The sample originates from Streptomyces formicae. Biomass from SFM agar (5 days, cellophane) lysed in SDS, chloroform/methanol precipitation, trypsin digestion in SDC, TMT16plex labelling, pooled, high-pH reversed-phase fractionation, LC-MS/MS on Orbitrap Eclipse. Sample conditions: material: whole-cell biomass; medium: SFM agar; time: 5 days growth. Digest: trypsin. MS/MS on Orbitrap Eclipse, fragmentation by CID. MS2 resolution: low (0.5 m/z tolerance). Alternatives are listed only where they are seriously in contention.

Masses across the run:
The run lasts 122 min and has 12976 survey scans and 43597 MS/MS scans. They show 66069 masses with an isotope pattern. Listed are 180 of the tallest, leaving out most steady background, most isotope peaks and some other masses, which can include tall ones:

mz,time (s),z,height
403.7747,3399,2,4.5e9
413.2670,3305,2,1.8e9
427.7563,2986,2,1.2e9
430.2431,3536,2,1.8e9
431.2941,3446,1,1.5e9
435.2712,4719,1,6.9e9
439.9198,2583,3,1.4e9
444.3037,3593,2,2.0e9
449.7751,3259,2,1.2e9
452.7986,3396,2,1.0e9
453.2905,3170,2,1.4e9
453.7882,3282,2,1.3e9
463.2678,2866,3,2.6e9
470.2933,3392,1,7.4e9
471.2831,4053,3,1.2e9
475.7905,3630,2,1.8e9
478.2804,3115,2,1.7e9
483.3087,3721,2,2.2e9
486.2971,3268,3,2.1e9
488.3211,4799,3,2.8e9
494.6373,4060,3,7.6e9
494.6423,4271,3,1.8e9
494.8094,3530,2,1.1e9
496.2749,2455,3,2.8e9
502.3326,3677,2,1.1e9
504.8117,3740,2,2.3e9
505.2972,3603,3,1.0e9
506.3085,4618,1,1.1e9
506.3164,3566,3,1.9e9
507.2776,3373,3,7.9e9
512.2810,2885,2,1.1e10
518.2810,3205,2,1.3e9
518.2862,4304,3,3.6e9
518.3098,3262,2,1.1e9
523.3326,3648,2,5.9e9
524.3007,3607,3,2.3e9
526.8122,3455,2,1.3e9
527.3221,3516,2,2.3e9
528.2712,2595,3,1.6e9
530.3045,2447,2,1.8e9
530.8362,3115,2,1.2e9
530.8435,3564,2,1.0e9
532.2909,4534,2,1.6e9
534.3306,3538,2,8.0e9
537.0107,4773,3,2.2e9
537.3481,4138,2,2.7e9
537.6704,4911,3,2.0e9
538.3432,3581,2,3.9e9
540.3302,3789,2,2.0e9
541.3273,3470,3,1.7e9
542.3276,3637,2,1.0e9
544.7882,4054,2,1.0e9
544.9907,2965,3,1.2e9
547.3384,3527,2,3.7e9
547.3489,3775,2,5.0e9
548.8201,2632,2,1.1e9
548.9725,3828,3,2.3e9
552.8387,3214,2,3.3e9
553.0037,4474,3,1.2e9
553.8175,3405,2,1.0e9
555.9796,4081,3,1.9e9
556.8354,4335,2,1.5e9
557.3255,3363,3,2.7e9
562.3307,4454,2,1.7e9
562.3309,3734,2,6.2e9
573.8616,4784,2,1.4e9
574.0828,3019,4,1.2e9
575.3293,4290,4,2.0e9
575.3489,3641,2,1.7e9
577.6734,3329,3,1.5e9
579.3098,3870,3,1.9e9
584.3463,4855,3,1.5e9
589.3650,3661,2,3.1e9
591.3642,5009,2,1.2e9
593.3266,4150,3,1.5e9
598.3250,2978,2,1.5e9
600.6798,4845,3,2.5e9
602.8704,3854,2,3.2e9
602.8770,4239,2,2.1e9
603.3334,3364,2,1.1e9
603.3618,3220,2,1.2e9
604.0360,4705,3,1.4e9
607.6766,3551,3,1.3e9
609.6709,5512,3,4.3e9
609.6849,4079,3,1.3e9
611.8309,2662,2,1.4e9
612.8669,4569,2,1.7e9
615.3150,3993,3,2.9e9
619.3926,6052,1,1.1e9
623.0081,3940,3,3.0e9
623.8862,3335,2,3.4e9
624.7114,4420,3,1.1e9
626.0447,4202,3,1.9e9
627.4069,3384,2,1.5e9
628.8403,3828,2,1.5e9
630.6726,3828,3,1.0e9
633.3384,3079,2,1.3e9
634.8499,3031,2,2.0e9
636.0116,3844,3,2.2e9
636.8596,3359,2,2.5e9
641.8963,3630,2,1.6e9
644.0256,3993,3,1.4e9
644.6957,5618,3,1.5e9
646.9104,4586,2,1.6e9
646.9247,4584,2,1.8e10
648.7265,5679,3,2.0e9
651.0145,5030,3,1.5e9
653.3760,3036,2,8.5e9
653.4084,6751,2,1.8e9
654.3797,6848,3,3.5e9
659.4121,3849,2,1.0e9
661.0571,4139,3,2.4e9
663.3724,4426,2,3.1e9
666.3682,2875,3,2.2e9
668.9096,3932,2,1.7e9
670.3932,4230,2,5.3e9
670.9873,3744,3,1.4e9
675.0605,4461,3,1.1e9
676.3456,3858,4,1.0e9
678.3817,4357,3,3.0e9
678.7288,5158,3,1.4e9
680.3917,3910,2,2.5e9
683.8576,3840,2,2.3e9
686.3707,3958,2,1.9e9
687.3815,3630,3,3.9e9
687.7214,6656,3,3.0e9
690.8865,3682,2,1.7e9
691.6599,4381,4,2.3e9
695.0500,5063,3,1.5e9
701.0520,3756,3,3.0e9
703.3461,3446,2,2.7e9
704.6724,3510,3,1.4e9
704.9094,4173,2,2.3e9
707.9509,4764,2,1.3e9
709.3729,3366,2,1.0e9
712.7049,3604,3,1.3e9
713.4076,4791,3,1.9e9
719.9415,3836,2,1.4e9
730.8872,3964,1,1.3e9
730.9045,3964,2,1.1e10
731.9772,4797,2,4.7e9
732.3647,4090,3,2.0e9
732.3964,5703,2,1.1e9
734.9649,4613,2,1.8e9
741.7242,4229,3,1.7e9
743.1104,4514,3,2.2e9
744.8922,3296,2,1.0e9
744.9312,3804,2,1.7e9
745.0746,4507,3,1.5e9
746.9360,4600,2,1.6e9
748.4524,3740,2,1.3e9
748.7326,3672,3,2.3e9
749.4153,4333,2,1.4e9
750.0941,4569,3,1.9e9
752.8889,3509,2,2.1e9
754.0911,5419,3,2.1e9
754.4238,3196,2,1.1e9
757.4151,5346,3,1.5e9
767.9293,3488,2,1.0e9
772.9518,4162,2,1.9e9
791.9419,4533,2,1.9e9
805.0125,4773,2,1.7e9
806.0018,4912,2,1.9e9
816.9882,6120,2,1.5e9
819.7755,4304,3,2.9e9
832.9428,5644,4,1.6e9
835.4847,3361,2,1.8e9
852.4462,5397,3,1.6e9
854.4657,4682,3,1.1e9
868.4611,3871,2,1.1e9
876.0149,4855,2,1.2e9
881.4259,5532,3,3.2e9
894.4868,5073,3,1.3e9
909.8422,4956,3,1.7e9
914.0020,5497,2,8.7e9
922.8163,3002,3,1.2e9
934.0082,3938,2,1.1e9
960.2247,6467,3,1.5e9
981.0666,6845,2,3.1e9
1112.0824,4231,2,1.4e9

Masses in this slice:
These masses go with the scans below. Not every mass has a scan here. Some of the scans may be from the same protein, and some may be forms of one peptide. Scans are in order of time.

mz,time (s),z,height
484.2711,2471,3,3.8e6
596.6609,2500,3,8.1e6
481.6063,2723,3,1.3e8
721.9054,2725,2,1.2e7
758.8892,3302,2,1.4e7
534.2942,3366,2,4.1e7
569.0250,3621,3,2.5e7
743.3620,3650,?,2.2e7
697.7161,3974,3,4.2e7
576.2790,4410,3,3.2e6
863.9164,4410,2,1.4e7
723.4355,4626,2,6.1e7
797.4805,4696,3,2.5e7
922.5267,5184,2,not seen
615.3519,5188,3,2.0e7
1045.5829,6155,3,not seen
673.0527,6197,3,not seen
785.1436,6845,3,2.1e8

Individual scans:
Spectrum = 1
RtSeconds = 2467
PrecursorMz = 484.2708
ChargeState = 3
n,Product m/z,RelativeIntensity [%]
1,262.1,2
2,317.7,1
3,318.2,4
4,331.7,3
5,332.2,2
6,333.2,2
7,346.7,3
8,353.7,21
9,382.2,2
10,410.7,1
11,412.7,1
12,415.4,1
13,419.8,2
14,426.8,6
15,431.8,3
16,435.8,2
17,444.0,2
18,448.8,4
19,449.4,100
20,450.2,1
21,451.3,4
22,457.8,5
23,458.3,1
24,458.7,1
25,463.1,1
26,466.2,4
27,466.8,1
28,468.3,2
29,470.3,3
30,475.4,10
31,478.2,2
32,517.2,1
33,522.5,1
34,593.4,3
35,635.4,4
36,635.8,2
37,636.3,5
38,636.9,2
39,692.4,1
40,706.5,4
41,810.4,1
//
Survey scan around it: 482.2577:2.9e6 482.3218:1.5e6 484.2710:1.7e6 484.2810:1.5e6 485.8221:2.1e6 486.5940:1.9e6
Best hit: (tmtpro)-VAC(cam)GNRRASR 90%
Marked peaks: 475.4: b2 +(tmtpro)-VA | 635.4: b3 +C(cam)

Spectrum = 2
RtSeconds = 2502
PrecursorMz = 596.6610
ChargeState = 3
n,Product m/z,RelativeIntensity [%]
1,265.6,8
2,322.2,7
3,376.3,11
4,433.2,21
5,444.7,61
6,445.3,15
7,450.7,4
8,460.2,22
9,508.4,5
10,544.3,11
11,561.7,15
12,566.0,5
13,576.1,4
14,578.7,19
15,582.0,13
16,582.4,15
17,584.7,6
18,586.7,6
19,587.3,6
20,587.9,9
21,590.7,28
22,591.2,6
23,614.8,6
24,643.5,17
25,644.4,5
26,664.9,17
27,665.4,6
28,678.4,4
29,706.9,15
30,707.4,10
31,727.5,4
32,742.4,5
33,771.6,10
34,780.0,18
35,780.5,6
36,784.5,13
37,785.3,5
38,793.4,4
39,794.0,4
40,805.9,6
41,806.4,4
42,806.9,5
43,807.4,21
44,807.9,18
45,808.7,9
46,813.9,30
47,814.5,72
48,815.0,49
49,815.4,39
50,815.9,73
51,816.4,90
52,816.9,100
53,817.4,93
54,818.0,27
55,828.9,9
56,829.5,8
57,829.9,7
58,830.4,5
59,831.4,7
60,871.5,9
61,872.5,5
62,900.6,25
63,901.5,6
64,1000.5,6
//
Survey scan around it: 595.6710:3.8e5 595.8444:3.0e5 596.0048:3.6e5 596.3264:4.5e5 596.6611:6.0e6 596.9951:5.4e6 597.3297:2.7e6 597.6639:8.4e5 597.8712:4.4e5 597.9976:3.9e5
Best hit: (tmtpro)-AGPLQESGGARPTSR 99%
Marked peaks: 460.2: y4 | 444.7: y9²⁺ | 678.4: y13²⁺ | 706.9: y14²⁺ +G | 376.3: b1 +(tmtpro)-A | 433.2: b2 +G | 643.5: b4 +PL | 771.6: b5 +Q | 900.6: b6 +E | 664.9: b11²⁺ | 807.4: b14²⁺ +PTS | 784.5: y8-NH3 | 590.7: parent-H2O³⁺ | 644.4: b4 isotope | 785.3: y8-NH3 isotope | 901.5: b6 isotope

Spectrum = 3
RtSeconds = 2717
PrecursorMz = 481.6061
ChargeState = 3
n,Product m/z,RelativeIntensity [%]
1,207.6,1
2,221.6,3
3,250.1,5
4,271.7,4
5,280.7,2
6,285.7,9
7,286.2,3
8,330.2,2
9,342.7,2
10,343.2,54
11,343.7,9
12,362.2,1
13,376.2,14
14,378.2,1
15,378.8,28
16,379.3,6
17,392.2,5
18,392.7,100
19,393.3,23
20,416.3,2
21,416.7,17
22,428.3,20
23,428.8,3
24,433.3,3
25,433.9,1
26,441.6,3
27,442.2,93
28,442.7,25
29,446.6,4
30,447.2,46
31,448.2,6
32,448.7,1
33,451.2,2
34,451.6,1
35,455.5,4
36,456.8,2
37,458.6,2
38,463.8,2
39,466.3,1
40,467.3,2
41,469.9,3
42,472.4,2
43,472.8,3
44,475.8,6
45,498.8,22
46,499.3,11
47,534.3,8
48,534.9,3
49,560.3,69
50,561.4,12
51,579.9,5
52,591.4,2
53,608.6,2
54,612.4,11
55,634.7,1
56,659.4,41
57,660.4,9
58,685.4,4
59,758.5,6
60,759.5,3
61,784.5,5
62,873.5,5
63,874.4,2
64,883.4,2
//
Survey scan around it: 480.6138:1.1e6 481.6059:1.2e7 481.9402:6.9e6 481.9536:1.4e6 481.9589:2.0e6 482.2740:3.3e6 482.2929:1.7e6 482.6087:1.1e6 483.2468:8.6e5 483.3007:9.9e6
Best hit: (tmtpro)-HGADVVLANSR 99%
Marked peaks: 376.2: y3 +NSR | 447.2: y4 +A | 560.3: y5 +L | 280.7: y5²⁺ | 659.4: y6 +V | 330.2: y6²⁺ | 758.5: y7 +V | 873.5: y8 +D | 472.8: y9²⁺ +A | 499.3: b2 +(tmtpro)-HG | 250.1: b2²⁺ | 285.7: b3²⁺ +A | 685.4: b4 +D | 343.2: b4²⁺ | 784.5: b5 +V | 392.7: b5²⁺ | 883.4: b6 +V | 442.7: b6²⁺ | 498.8: b7²⁺ +L | 534.3: b8²⁺ +A | 428.3: y8-H2O²⁺ | 448.2: y4 isotope | 561.4: y5 isotope | 660.4: y6 isotope | 759.5: y7 isotope | 874.4: y8 isotope

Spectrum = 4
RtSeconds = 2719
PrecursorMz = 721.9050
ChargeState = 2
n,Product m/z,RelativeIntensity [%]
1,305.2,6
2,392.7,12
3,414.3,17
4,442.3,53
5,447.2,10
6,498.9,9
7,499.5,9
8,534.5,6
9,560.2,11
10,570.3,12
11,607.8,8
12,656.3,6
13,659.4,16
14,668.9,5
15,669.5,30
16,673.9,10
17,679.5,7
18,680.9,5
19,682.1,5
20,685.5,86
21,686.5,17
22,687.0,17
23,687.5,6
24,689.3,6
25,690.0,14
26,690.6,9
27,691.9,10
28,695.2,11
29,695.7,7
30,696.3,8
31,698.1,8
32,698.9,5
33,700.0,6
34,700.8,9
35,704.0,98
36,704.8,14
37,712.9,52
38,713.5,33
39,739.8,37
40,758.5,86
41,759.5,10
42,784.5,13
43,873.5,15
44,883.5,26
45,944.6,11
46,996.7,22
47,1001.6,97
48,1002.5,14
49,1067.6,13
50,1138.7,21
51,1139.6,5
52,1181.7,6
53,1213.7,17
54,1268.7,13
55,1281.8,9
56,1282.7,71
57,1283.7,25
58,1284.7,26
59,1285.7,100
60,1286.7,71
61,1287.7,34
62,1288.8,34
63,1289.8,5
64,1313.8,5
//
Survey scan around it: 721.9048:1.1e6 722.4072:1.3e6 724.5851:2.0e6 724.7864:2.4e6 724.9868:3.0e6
The same neutral mass as scan 3, at another charge and at about the same time. Recurring here: that scan's b6, b7²⁺, b8²⁺, y4, y5, y6, y7 and y8.
Best hit: (tmtpro)-HGADVVLANSR 99%
Marked peaks: 447.2: y4 | 560.2: y5 +L | 659.4: y6 +V | 758.5: y7 +V | 873.5: y8 +D | 944.6: y9 +A | 1001.6: y10 +G | 442.3: b1 +(tmtpro)-H | 499.5: b2 +G | 570.3: b3 +A | 685.5: b4 +D | 784.5: b5 +V | 883.5: b6 +V | 996.7: b7 +L | 498.9: b7²⁺ | 1067.6: b8 +A | 534.5: b8²⁺ | 1181.7: b9 +N | 1268.7: b10 +S | 414.3: a1 | 712.9: parent-H2O²⁺ | 686.5: b4 isotope | 759.5: y7 isotope | 1002.5: y10 isotope

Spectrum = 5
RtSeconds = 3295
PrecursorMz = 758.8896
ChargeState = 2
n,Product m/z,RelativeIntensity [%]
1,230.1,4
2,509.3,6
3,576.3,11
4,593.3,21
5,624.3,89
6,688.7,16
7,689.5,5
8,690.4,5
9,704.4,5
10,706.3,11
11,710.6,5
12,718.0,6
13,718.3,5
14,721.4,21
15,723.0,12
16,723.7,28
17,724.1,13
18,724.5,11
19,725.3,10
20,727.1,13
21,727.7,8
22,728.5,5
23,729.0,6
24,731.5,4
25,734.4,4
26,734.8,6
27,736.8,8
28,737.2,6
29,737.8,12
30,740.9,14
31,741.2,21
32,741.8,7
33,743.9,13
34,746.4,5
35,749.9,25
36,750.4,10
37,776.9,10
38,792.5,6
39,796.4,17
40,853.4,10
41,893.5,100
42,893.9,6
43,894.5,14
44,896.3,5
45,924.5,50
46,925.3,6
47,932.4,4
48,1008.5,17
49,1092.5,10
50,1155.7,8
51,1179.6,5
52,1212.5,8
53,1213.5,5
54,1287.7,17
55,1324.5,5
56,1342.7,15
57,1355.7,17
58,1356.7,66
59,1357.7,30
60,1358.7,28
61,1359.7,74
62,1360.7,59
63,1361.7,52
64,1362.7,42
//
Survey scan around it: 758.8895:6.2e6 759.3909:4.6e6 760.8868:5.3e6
Best hit: (tmtpro)-GFDTAGAPASYR 99%
Marked peaks: 593.3: y5 | 721.4: y7 +GA | 792.5: y8 +A | 893.5: y9 +T | 1008.5: y10 +D | 1155.7: y11 +F | 509.3: b2 +(tmtpro)-GF | 624.3: b3 +D | 796.4: b5 +TA | 853.4: b6 +G | 924.5: b7 +A | 1092.5: b9 +PA | 1179.6: b10 +S | 1342.7: b11 +Y | 576.3: y5-NH3 | 704.4: y7-NH3 | 1324.5: b11-H2O | 749.9: parent-H2O²⁺ | 925.3: b7 isotope

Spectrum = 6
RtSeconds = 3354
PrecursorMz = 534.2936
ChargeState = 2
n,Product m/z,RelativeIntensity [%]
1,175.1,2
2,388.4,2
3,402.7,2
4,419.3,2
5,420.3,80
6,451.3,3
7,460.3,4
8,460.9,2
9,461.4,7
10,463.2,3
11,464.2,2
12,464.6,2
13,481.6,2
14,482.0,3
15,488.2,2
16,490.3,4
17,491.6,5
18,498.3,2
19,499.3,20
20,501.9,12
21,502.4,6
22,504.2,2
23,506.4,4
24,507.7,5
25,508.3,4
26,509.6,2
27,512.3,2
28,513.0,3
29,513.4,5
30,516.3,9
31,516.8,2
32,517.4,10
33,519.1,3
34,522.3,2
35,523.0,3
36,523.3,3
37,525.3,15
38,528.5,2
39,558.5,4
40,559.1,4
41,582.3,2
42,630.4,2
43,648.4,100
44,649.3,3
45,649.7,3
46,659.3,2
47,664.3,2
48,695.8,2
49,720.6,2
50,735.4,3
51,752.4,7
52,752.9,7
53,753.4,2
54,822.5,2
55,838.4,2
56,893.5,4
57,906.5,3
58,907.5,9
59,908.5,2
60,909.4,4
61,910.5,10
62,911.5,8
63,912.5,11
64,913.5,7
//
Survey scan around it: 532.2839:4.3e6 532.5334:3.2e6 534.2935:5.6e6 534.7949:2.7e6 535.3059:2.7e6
Best hit: (tmtpro)-DPFASAR 90%
Marked peaks: 648.4: y6 | 420.3: b1 +(tmtpro)-D | 517.4: b2 +P | 735.4: b4 +FA | 822.5: b5 +S | 893.5: b6 +A | 630.4: y6-H2O | 499.3: b2-H2O | 525.3: parent-H2O²⁺ | 649.3: y6 isotope

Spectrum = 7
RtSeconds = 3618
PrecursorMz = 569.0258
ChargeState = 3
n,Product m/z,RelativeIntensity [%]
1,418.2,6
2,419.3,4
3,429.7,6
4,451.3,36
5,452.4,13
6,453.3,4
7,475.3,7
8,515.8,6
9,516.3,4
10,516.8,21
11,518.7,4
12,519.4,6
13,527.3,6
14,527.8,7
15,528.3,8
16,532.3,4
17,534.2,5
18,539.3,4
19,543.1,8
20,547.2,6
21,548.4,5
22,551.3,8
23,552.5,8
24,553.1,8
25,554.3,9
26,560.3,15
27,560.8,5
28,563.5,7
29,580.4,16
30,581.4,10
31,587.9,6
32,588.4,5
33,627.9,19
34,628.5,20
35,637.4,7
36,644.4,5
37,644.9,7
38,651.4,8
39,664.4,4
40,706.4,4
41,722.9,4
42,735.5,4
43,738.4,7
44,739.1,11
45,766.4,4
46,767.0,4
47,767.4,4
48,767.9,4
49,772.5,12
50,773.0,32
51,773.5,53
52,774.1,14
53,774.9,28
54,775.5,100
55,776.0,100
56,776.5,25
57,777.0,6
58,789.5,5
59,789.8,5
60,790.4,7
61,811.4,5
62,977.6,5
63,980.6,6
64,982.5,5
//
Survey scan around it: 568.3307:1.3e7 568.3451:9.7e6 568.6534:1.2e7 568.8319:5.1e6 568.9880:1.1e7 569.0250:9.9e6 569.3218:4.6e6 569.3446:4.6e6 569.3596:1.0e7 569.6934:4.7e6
Best hit: unidentified

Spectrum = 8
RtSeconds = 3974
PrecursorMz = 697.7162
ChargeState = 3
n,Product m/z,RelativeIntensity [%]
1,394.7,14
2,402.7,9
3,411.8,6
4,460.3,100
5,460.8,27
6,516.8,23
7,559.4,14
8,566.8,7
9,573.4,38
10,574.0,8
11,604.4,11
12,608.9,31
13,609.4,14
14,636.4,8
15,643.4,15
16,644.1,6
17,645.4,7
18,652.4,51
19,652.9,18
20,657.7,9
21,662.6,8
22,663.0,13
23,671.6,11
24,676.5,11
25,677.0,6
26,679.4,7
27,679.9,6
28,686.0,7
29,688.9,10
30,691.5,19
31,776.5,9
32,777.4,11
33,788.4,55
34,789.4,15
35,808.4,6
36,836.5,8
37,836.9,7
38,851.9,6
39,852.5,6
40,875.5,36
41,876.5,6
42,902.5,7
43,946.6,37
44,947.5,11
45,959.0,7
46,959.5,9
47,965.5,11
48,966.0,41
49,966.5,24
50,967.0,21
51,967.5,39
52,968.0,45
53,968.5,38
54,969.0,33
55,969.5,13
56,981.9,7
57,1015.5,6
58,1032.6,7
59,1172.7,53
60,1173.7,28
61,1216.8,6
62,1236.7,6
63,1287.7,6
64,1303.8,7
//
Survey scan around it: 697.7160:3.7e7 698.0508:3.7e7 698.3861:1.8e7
Best hit: (tmtpro)-DRVEDLIASPSGASITR 99%
Marked peaks: 604.4: y6 | 691.5: y7 +S | 788.4: y8 +P | 394.7: y8²⁺ | 875.5: y9 +S | 946.6: y10 +A | 1172.7: y12 +LI | 1287.7: y13 +D | 836.5: y16²⁺ +RVE | 402.7: b4²⁺ | 460.3: b5²⁺ +D | 1032.6: b6 +L | 516.8: b6²⁺ | 573.4: b7²⁺ +I | 1216.8: b8 +A | 608.9: b8²⁺ | 1303.8: b9 +S | 652.4: b9²⁺ | 808.4: b13²⁺ | 851.9: b14²⁺ +S | 959.5: b16²⁺ +IT | 559.4: b2-NH3 | 902.5: b5-NH3 | 1015.5: b6-NH3 | 643.4: b9-H2O²⁺ | 776.5: a4 | 789.4: y8 isotope | 876.5: y9 isotope | 947.5: y10 isotope | 1173.7: y12 isotope

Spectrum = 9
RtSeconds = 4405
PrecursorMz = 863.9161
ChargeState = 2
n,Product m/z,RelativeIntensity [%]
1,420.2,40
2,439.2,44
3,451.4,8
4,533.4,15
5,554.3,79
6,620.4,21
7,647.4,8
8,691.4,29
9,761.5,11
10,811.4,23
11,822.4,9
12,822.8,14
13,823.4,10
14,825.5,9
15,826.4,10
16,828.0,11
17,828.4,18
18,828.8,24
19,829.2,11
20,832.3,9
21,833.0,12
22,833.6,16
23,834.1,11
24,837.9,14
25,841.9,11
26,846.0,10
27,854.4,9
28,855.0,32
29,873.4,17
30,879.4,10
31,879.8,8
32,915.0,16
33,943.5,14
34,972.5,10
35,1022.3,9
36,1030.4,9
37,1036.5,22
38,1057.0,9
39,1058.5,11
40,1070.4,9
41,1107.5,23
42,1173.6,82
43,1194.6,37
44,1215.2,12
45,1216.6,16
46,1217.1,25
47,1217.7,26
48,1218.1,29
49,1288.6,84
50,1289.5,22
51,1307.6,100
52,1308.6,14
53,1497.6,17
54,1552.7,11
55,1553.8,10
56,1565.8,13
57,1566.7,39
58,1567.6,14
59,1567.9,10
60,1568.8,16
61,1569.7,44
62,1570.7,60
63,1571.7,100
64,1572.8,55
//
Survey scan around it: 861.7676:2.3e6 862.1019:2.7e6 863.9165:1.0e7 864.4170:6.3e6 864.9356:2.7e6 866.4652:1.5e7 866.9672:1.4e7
Best hit: (tmtpro)-DLSAYGFDDYTR 99%
Marked peaks: 439.2: y3 +YTR | 554.3: y4 +D | 873.4: y7 +GFD | 1036.5: y8 +Y | 1107.5: y9 +A | 1194.6: y10 +S | 1307.6: y11 +L | 420.2: b1 +(tmtpro)-D | 533.4: b2 +L | 620.4: b3 +S | 691.4: b4 +A | 854.4: b5 +Y | 1058.5: b7 +GF | 1173.6: b8 +D | 1288.6: b9 +D | 1552.7: b11 +YT | 826.4: a5 | 855.0: parent-H2O²⁺ | 1289.5: b9 isotope | 1308.6: y11 isotope | 1553.8: b11 isotope

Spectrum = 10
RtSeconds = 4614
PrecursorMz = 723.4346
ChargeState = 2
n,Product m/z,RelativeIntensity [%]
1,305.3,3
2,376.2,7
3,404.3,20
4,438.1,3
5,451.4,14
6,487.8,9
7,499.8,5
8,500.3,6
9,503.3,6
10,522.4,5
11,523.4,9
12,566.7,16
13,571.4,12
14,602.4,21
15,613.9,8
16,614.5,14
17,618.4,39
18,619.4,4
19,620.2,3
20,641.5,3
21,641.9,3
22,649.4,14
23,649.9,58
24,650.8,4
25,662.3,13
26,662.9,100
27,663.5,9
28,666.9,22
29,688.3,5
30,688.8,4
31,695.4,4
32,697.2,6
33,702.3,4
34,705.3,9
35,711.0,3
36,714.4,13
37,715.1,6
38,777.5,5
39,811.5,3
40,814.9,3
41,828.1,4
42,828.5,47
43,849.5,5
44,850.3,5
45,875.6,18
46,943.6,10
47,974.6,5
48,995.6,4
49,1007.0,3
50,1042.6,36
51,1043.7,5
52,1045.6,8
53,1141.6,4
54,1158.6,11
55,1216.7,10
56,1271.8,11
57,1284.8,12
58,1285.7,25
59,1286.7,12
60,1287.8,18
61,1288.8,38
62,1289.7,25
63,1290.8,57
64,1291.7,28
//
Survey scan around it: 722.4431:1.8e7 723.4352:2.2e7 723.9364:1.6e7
Best hit: (tmtpro)-VVDQEVALLR 99%
Marked peaks: 571.4: y5 | 828.5: y7 +QE | 943.6: y8 +D | 1042.6: y9 +V | 404.3: b1 +(tmtpro)-V | 503.3: b2 +V | 618.4: b3 +D | 875.6: b5 +QE | 974.6: b6 +V | 1045.6: b7 +A | 1158.6: b8 +L | 1271.8: b9 +L | 811.5: y7-NH3 | 1141.6: b8-NH3 | 376.2: a1 | 714.4: parent-H2O²⁺ | 619.4: b3 isotope | 1043.7: y9 isotope

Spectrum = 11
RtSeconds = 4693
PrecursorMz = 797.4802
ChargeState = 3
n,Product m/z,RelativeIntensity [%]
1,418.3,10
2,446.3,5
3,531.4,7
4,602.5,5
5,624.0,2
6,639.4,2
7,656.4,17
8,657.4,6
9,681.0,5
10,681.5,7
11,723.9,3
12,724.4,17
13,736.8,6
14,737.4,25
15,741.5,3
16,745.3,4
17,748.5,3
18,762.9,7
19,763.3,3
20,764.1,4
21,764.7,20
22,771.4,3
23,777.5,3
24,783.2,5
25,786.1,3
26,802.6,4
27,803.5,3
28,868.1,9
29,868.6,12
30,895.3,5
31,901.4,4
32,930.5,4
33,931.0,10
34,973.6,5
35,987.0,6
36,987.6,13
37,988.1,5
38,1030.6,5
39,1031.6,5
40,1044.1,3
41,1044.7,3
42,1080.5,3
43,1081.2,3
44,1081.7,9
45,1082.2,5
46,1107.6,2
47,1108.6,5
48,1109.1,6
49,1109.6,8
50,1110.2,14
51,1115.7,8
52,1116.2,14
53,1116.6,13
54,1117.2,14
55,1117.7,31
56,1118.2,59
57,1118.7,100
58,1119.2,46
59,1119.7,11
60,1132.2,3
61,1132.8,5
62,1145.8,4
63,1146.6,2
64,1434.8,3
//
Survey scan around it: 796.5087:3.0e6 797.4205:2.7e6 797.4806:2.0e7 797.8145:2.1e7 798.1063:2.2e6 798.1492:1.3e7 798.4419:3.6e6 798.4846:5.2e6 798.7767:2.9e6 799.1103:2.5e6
Best hit: (tmtpro)-LIAAEVENTGK(tmtpro)PIGLTR 90%
Marked peaks: 446.3: y4 | 656.4: y6 +PI | 1145.8: y8 +GK(tmtpro) | 681.0: y10²⁺ +NT | 931.0: y15²⁺ | 987.0: y16²⁺ +I | 418.3: b1 +(tmtpro)-L | 531.4: b2 +I | 602.5: b3 +A | 802.6: b5 +AE | 901.4: b6 +V | 1030.6: b7 +E | 868.1: b11²⁺ | 1108.6: b16²⁺ | 639.4: y6-NH3 | 657.4: y6 isotope | 803.5: b5 isotope | 1146.6: y8 isotope

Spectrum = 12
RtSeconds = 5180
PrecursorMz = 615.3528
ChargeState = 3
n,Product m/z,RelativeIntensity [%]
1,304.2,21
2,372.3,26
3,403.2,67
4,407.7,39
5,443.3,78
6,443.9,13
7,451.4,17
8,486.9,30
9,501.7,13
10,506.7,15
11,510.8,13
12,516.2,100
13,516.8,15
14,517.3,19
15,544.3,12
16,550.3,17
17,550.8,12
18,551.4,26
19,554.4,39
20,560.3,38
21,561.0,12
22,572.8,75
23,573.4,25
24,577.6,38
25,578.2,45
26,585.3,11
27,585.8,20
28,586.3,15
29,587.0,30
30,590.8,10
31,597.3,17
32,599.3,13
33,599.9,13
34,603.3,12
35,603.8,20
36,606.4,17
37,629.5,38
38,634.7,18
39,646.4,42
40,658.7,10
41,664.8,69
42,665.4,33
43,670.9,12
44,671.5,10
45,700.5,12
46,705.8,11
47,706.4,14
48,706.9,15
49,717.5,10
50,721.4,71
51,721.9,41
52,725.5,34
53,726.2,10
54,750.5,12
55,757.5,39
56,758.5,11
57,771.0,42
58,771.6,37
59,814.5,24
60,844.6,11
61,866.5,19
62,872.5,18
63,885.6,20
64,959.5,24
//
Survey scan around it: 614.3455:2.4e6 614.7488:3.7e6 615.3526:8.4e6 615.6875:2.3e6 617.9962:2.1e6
Best hit: (tmtpro)-LLDPAASDGALLVER 99%
Marked peaks: 304.2: y2 +ER | 403.2: y3 +V | 629.5: y5 +LL | 700.5: y6 +A | 757.5: y7 +G | 872.5: y8 +D | 959.5: y9 +S | 551.4: y11²⁺ +AA | 646.4: b3 +(tmtpro)-LLD | 814.5: b5 +PA | 885.6: b6 +A | 486.9: b7²⁺ +S | 544.3: b8²⁺ +D | 572.8: b9²⁺ +G | 664.8: b11²⁺ +AL | 721.4: b12²⁺ +L | 771.0: b13²⁺ +V | 725.5: b4-H2O | 516.2: y4 or y10²⁺ | 758.5: y7 isotope

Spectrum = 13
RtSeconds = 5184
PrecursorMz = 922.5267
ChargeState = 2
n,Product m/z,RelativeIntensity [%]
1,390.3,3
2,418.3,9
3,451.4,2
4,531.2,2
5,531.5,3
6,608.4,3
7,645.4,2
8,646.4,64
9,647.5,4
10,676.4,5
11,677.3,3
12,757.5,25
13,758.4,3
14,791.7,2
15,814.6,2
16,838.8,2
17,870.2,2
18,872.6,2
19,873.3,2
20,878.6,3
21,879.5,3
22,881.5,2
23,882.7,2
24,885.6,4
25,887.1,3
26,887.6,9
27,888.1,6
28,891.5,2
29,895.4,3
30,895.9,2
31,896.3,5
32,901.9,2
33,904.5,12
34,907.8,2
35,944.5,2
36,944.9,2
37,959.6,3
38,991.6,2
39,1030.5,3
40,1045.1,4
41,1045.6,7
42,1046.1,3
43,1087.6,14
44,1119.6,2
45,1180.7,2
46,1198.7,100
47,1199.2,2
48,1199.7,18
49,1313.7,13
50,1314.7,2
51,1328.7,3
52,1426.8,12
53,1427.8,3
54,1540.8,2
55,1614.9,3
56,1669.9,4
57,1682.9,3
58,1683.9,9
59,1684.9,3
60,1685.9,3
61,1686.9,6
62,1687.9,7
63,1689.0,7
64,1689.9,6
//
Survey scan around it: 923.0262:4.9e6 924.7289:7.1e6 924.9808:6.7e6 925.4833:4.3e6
The same neutral mass as scan 12, at another charge and at about the same time. Shared peaks include that scan's b3, b5, b6, y7, y8 and y9.
Best hit: (tmtpro)-LLDPAASDGALLVER 99%
Marked peaks: 757.5: y7 | 872.6: y8 +D | 959.6: y9 +S | 1030.5: y10 +A | 1198.7: y12 +PA | 1313.7: y13 +D | 1426.8: y14 +L | 418.3: b1 +(tmtpro)-L | 531.5: b2 +L | 646.4: b3 +D | 814.6: b5 +PA | 885.6: b6 +A | 1087.6: b8 +SD | 1328.7: b11 +GAL | 1540.8: b13 +LV | 1669.9: b14 +E | 1180.7: y12-H2O | 390.3: a1 | 647.5: b3 isotope | 758.4: y7 isotope | 1314.7: y13 isotope | 1427.8: y14 isotope

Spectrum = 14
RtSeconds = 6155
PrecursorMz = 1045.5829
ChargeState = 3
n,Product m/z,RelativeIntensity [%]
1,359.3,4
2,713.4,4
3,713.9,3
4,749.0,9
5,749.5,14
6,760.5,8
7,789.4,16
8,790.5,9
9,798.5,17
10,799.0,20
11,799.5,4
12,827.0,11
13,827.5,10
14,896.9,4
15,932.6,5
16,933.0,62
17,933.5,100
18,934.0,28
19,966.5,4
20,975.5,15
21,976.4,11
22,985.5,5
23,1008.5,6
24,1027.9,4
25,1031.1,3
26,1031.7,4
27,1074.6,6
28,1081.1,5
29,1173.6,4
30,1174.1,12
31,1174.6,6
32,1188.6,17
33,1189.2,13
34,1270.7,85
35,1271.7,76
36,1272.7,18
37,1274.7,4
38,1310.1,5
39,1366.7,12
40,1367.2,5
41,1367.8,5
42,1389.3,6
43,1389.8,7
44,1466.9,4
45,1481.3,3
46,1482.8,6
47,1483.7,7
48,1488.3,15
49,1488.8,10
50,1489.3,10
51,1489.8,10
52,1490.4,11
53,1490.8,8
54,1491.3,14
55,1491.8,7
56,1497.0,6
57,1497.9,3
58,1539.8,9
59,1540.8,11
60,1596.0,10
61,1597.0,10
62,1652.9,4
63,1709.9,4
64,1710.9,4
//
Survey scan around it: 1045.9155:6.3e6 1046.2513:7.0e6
Best hit: (tmtpro)-VLAGDRLPWLAVGPDPVVGEPAFDLAR 99%
Marked peaks: 359.3: y3 +LAR | 789.4: y7 | 975.5: y9 +GE | 1074.6: y10 +V | 1270.7: y12 +PV | 1482.8: y14 +PD | 1539.8: y15 +G | 1709.9: y17 +AV | 1188.6: y22²⁺ | 1366.7: y26²⁺ | 760.5: b5 | 713.4: b10²⁺ | 1497.0: b11 +A | 749.0: b11²⁺ | 1596.0: b12 +V | 798.5: b12²⁺ | 1652.9: b13 +G | 827.0: b13²⁺ | 933.5: b15²⁺ +PD | 1031.1: b17²⁺ +PV | 1174.1: b20²⁺ +VGE | 790.5: y7 isotope | 976.4: y9 isotope | 1271.7: y12 isotope | 1483.7: y14 isotope | 1497.9: b11 isotope | 1540.8: y15 isotope | 1597.0: b12 isotope | 1710.9: y17 isotope

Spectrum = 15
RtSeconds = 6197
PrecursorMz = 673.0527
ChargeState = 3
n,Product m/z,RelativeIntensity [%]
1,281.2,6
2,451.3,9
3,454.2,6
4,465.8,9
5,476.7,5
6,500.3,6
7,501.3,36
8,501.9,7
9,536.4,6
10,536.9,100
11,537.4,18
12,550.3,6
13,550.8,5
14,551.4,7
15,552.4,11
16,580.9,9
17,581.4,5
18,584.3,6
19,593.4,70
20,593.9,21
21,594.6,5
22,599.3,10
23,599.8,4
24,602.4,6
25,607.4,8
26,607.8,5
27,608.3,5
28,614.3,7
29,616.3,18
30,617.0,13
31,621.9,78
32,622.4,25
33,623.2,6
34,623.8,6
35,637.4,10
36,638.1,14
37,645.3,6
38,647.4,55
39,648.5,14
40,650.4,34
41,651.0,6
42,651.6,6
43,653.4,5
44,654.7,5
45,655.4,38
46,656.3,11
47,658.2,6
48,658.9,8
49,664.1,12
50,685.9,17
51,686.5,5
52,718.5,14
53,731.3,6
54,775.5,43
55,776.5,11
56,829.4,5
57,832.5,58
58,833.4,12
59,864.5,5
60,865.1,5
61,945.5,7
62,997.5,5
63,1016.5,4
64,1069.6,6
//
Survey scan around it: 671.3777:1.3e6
Best hit: (tmtpro)-QIAALEAALGGAPLFDR 99%
Marked peaks: 550.3: y4 | 647.4: y5 +P | 718.5: y6 +A | 775.5: y7 +G | 832.5: y8 +G | 945.5: y9 +L | 1016.5: y10 +A | 465.8: b6²⁺ | 501.3: b7²⁺ +A | 536.9: b8²⁺ +A | 593.4: b9²⁺ +L | 621.9: b10²⁺ +G | 650.4: b11²⁺ +G | 685.9: b12²⁺ +A | 1069.6: y11-H2O | 648.5: y5 isotope | 776.5: y7 isotope | 833.4: y8 isotope

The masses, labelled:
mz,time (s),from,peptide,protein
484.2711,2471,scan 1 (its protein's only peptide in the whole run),(tmtpro)-VAC(cam)GNRRASR,Replication initiation protein (A0ABY3WU38) (rests on one peptide)
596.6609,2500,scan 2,(tmtpro)-AGPLQESGGARPTSR,Putative LacI-family transcriptional regulator (A0A291Q4C8)
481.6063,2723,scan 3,(tmtpro)-HGADVVLANSR,Uncharacterized protein (A0A291QEV6)
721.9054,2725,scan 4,(tmtpro)-HGADVVLANSR,Uncharacterized protein (A0A291QEV6)
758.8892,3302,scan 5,(tmtpro)-GFDTAGAPASYR,Phosphotransferase (A0A291Q7U2)
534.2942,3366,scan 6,(tmtpro)-DPFASAR,Putative LacI-family transcriptional regulator (A0A291Q4C8)
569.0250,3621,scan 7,unassigned,-
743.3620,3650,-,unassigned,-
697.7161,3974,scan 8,(tmtpro)-DRVEDLIASPSGASITR,Putative phosphotransferase (A0A291QHE1)
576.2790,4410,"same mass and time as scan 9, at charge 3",(tmtpro)-DLSAYGFDDYTR,4-aminobutyraldehyde dehydrogenase (A0A291QGJ3)
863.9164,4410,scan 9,(tmtpro)-DLSAYGFDDYTR,4-aminobutyraldehyde dehydrogenase (A0A291QGJ3)
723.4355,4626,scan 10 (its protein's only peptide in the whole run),(tmtpro)-VVDQEVALLR,Putative transferase (A0A291Q0Z8) (rests on one peptide)
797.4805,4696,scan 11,(tmtpro)-LIAAEVENTGK(tmtpro)PIGLTR,4-aminobutyraldehyde dehydrogenase (A0A291QGJ3)
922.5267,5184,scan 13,(tmtpro)-LLDPAASDGALLVER,Putative phosphotransferase (A0A291QHE1)
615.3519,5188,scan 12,(tmtpro)-LLDPAASDGALLVER,Putative phosphotransferase (A0A291QHE1)
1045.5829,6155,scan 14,(tmtpro)-VLAGDRLPWLAVGPDPVVGEPAFDLAR,Putative phosphotransferase (A0A291QHE1)
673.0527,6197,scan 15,(tmtpro)-QIAALEAALGGAPLFDR,Phosphotransferase (A0A291Q7U2)
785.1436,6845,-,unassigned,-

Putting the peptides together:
- Scans 2 and 6: 2 peptides of Putative LacI-family transcriptional regulator (KY5_1444, A0A291Q4C8). These scans cover residues 2-16 and 119-125 of its 340 residues.
- Scans 5 and 15: 2 peptides of Phosphotransferase (KY5_2476, A0A291Q7U2). These scans cover residues 51-67 and 480-491 of its 649 residues.
- Scans 8, 12, 13 and 14: 3 peptides of Putative phosphotransferase (KY5_5845c, A0A291QHE1). These scans cover residues 95-109, 202-228 and 232-248 of its 299 residues.
- Scans 9 and 11: 2 peptides of 4-aminobutyraldehyde dehydrogenase (KY5_5811, A0A291QGJ3). These scans cover residues 87-103 and 458-469 of its 479 residues.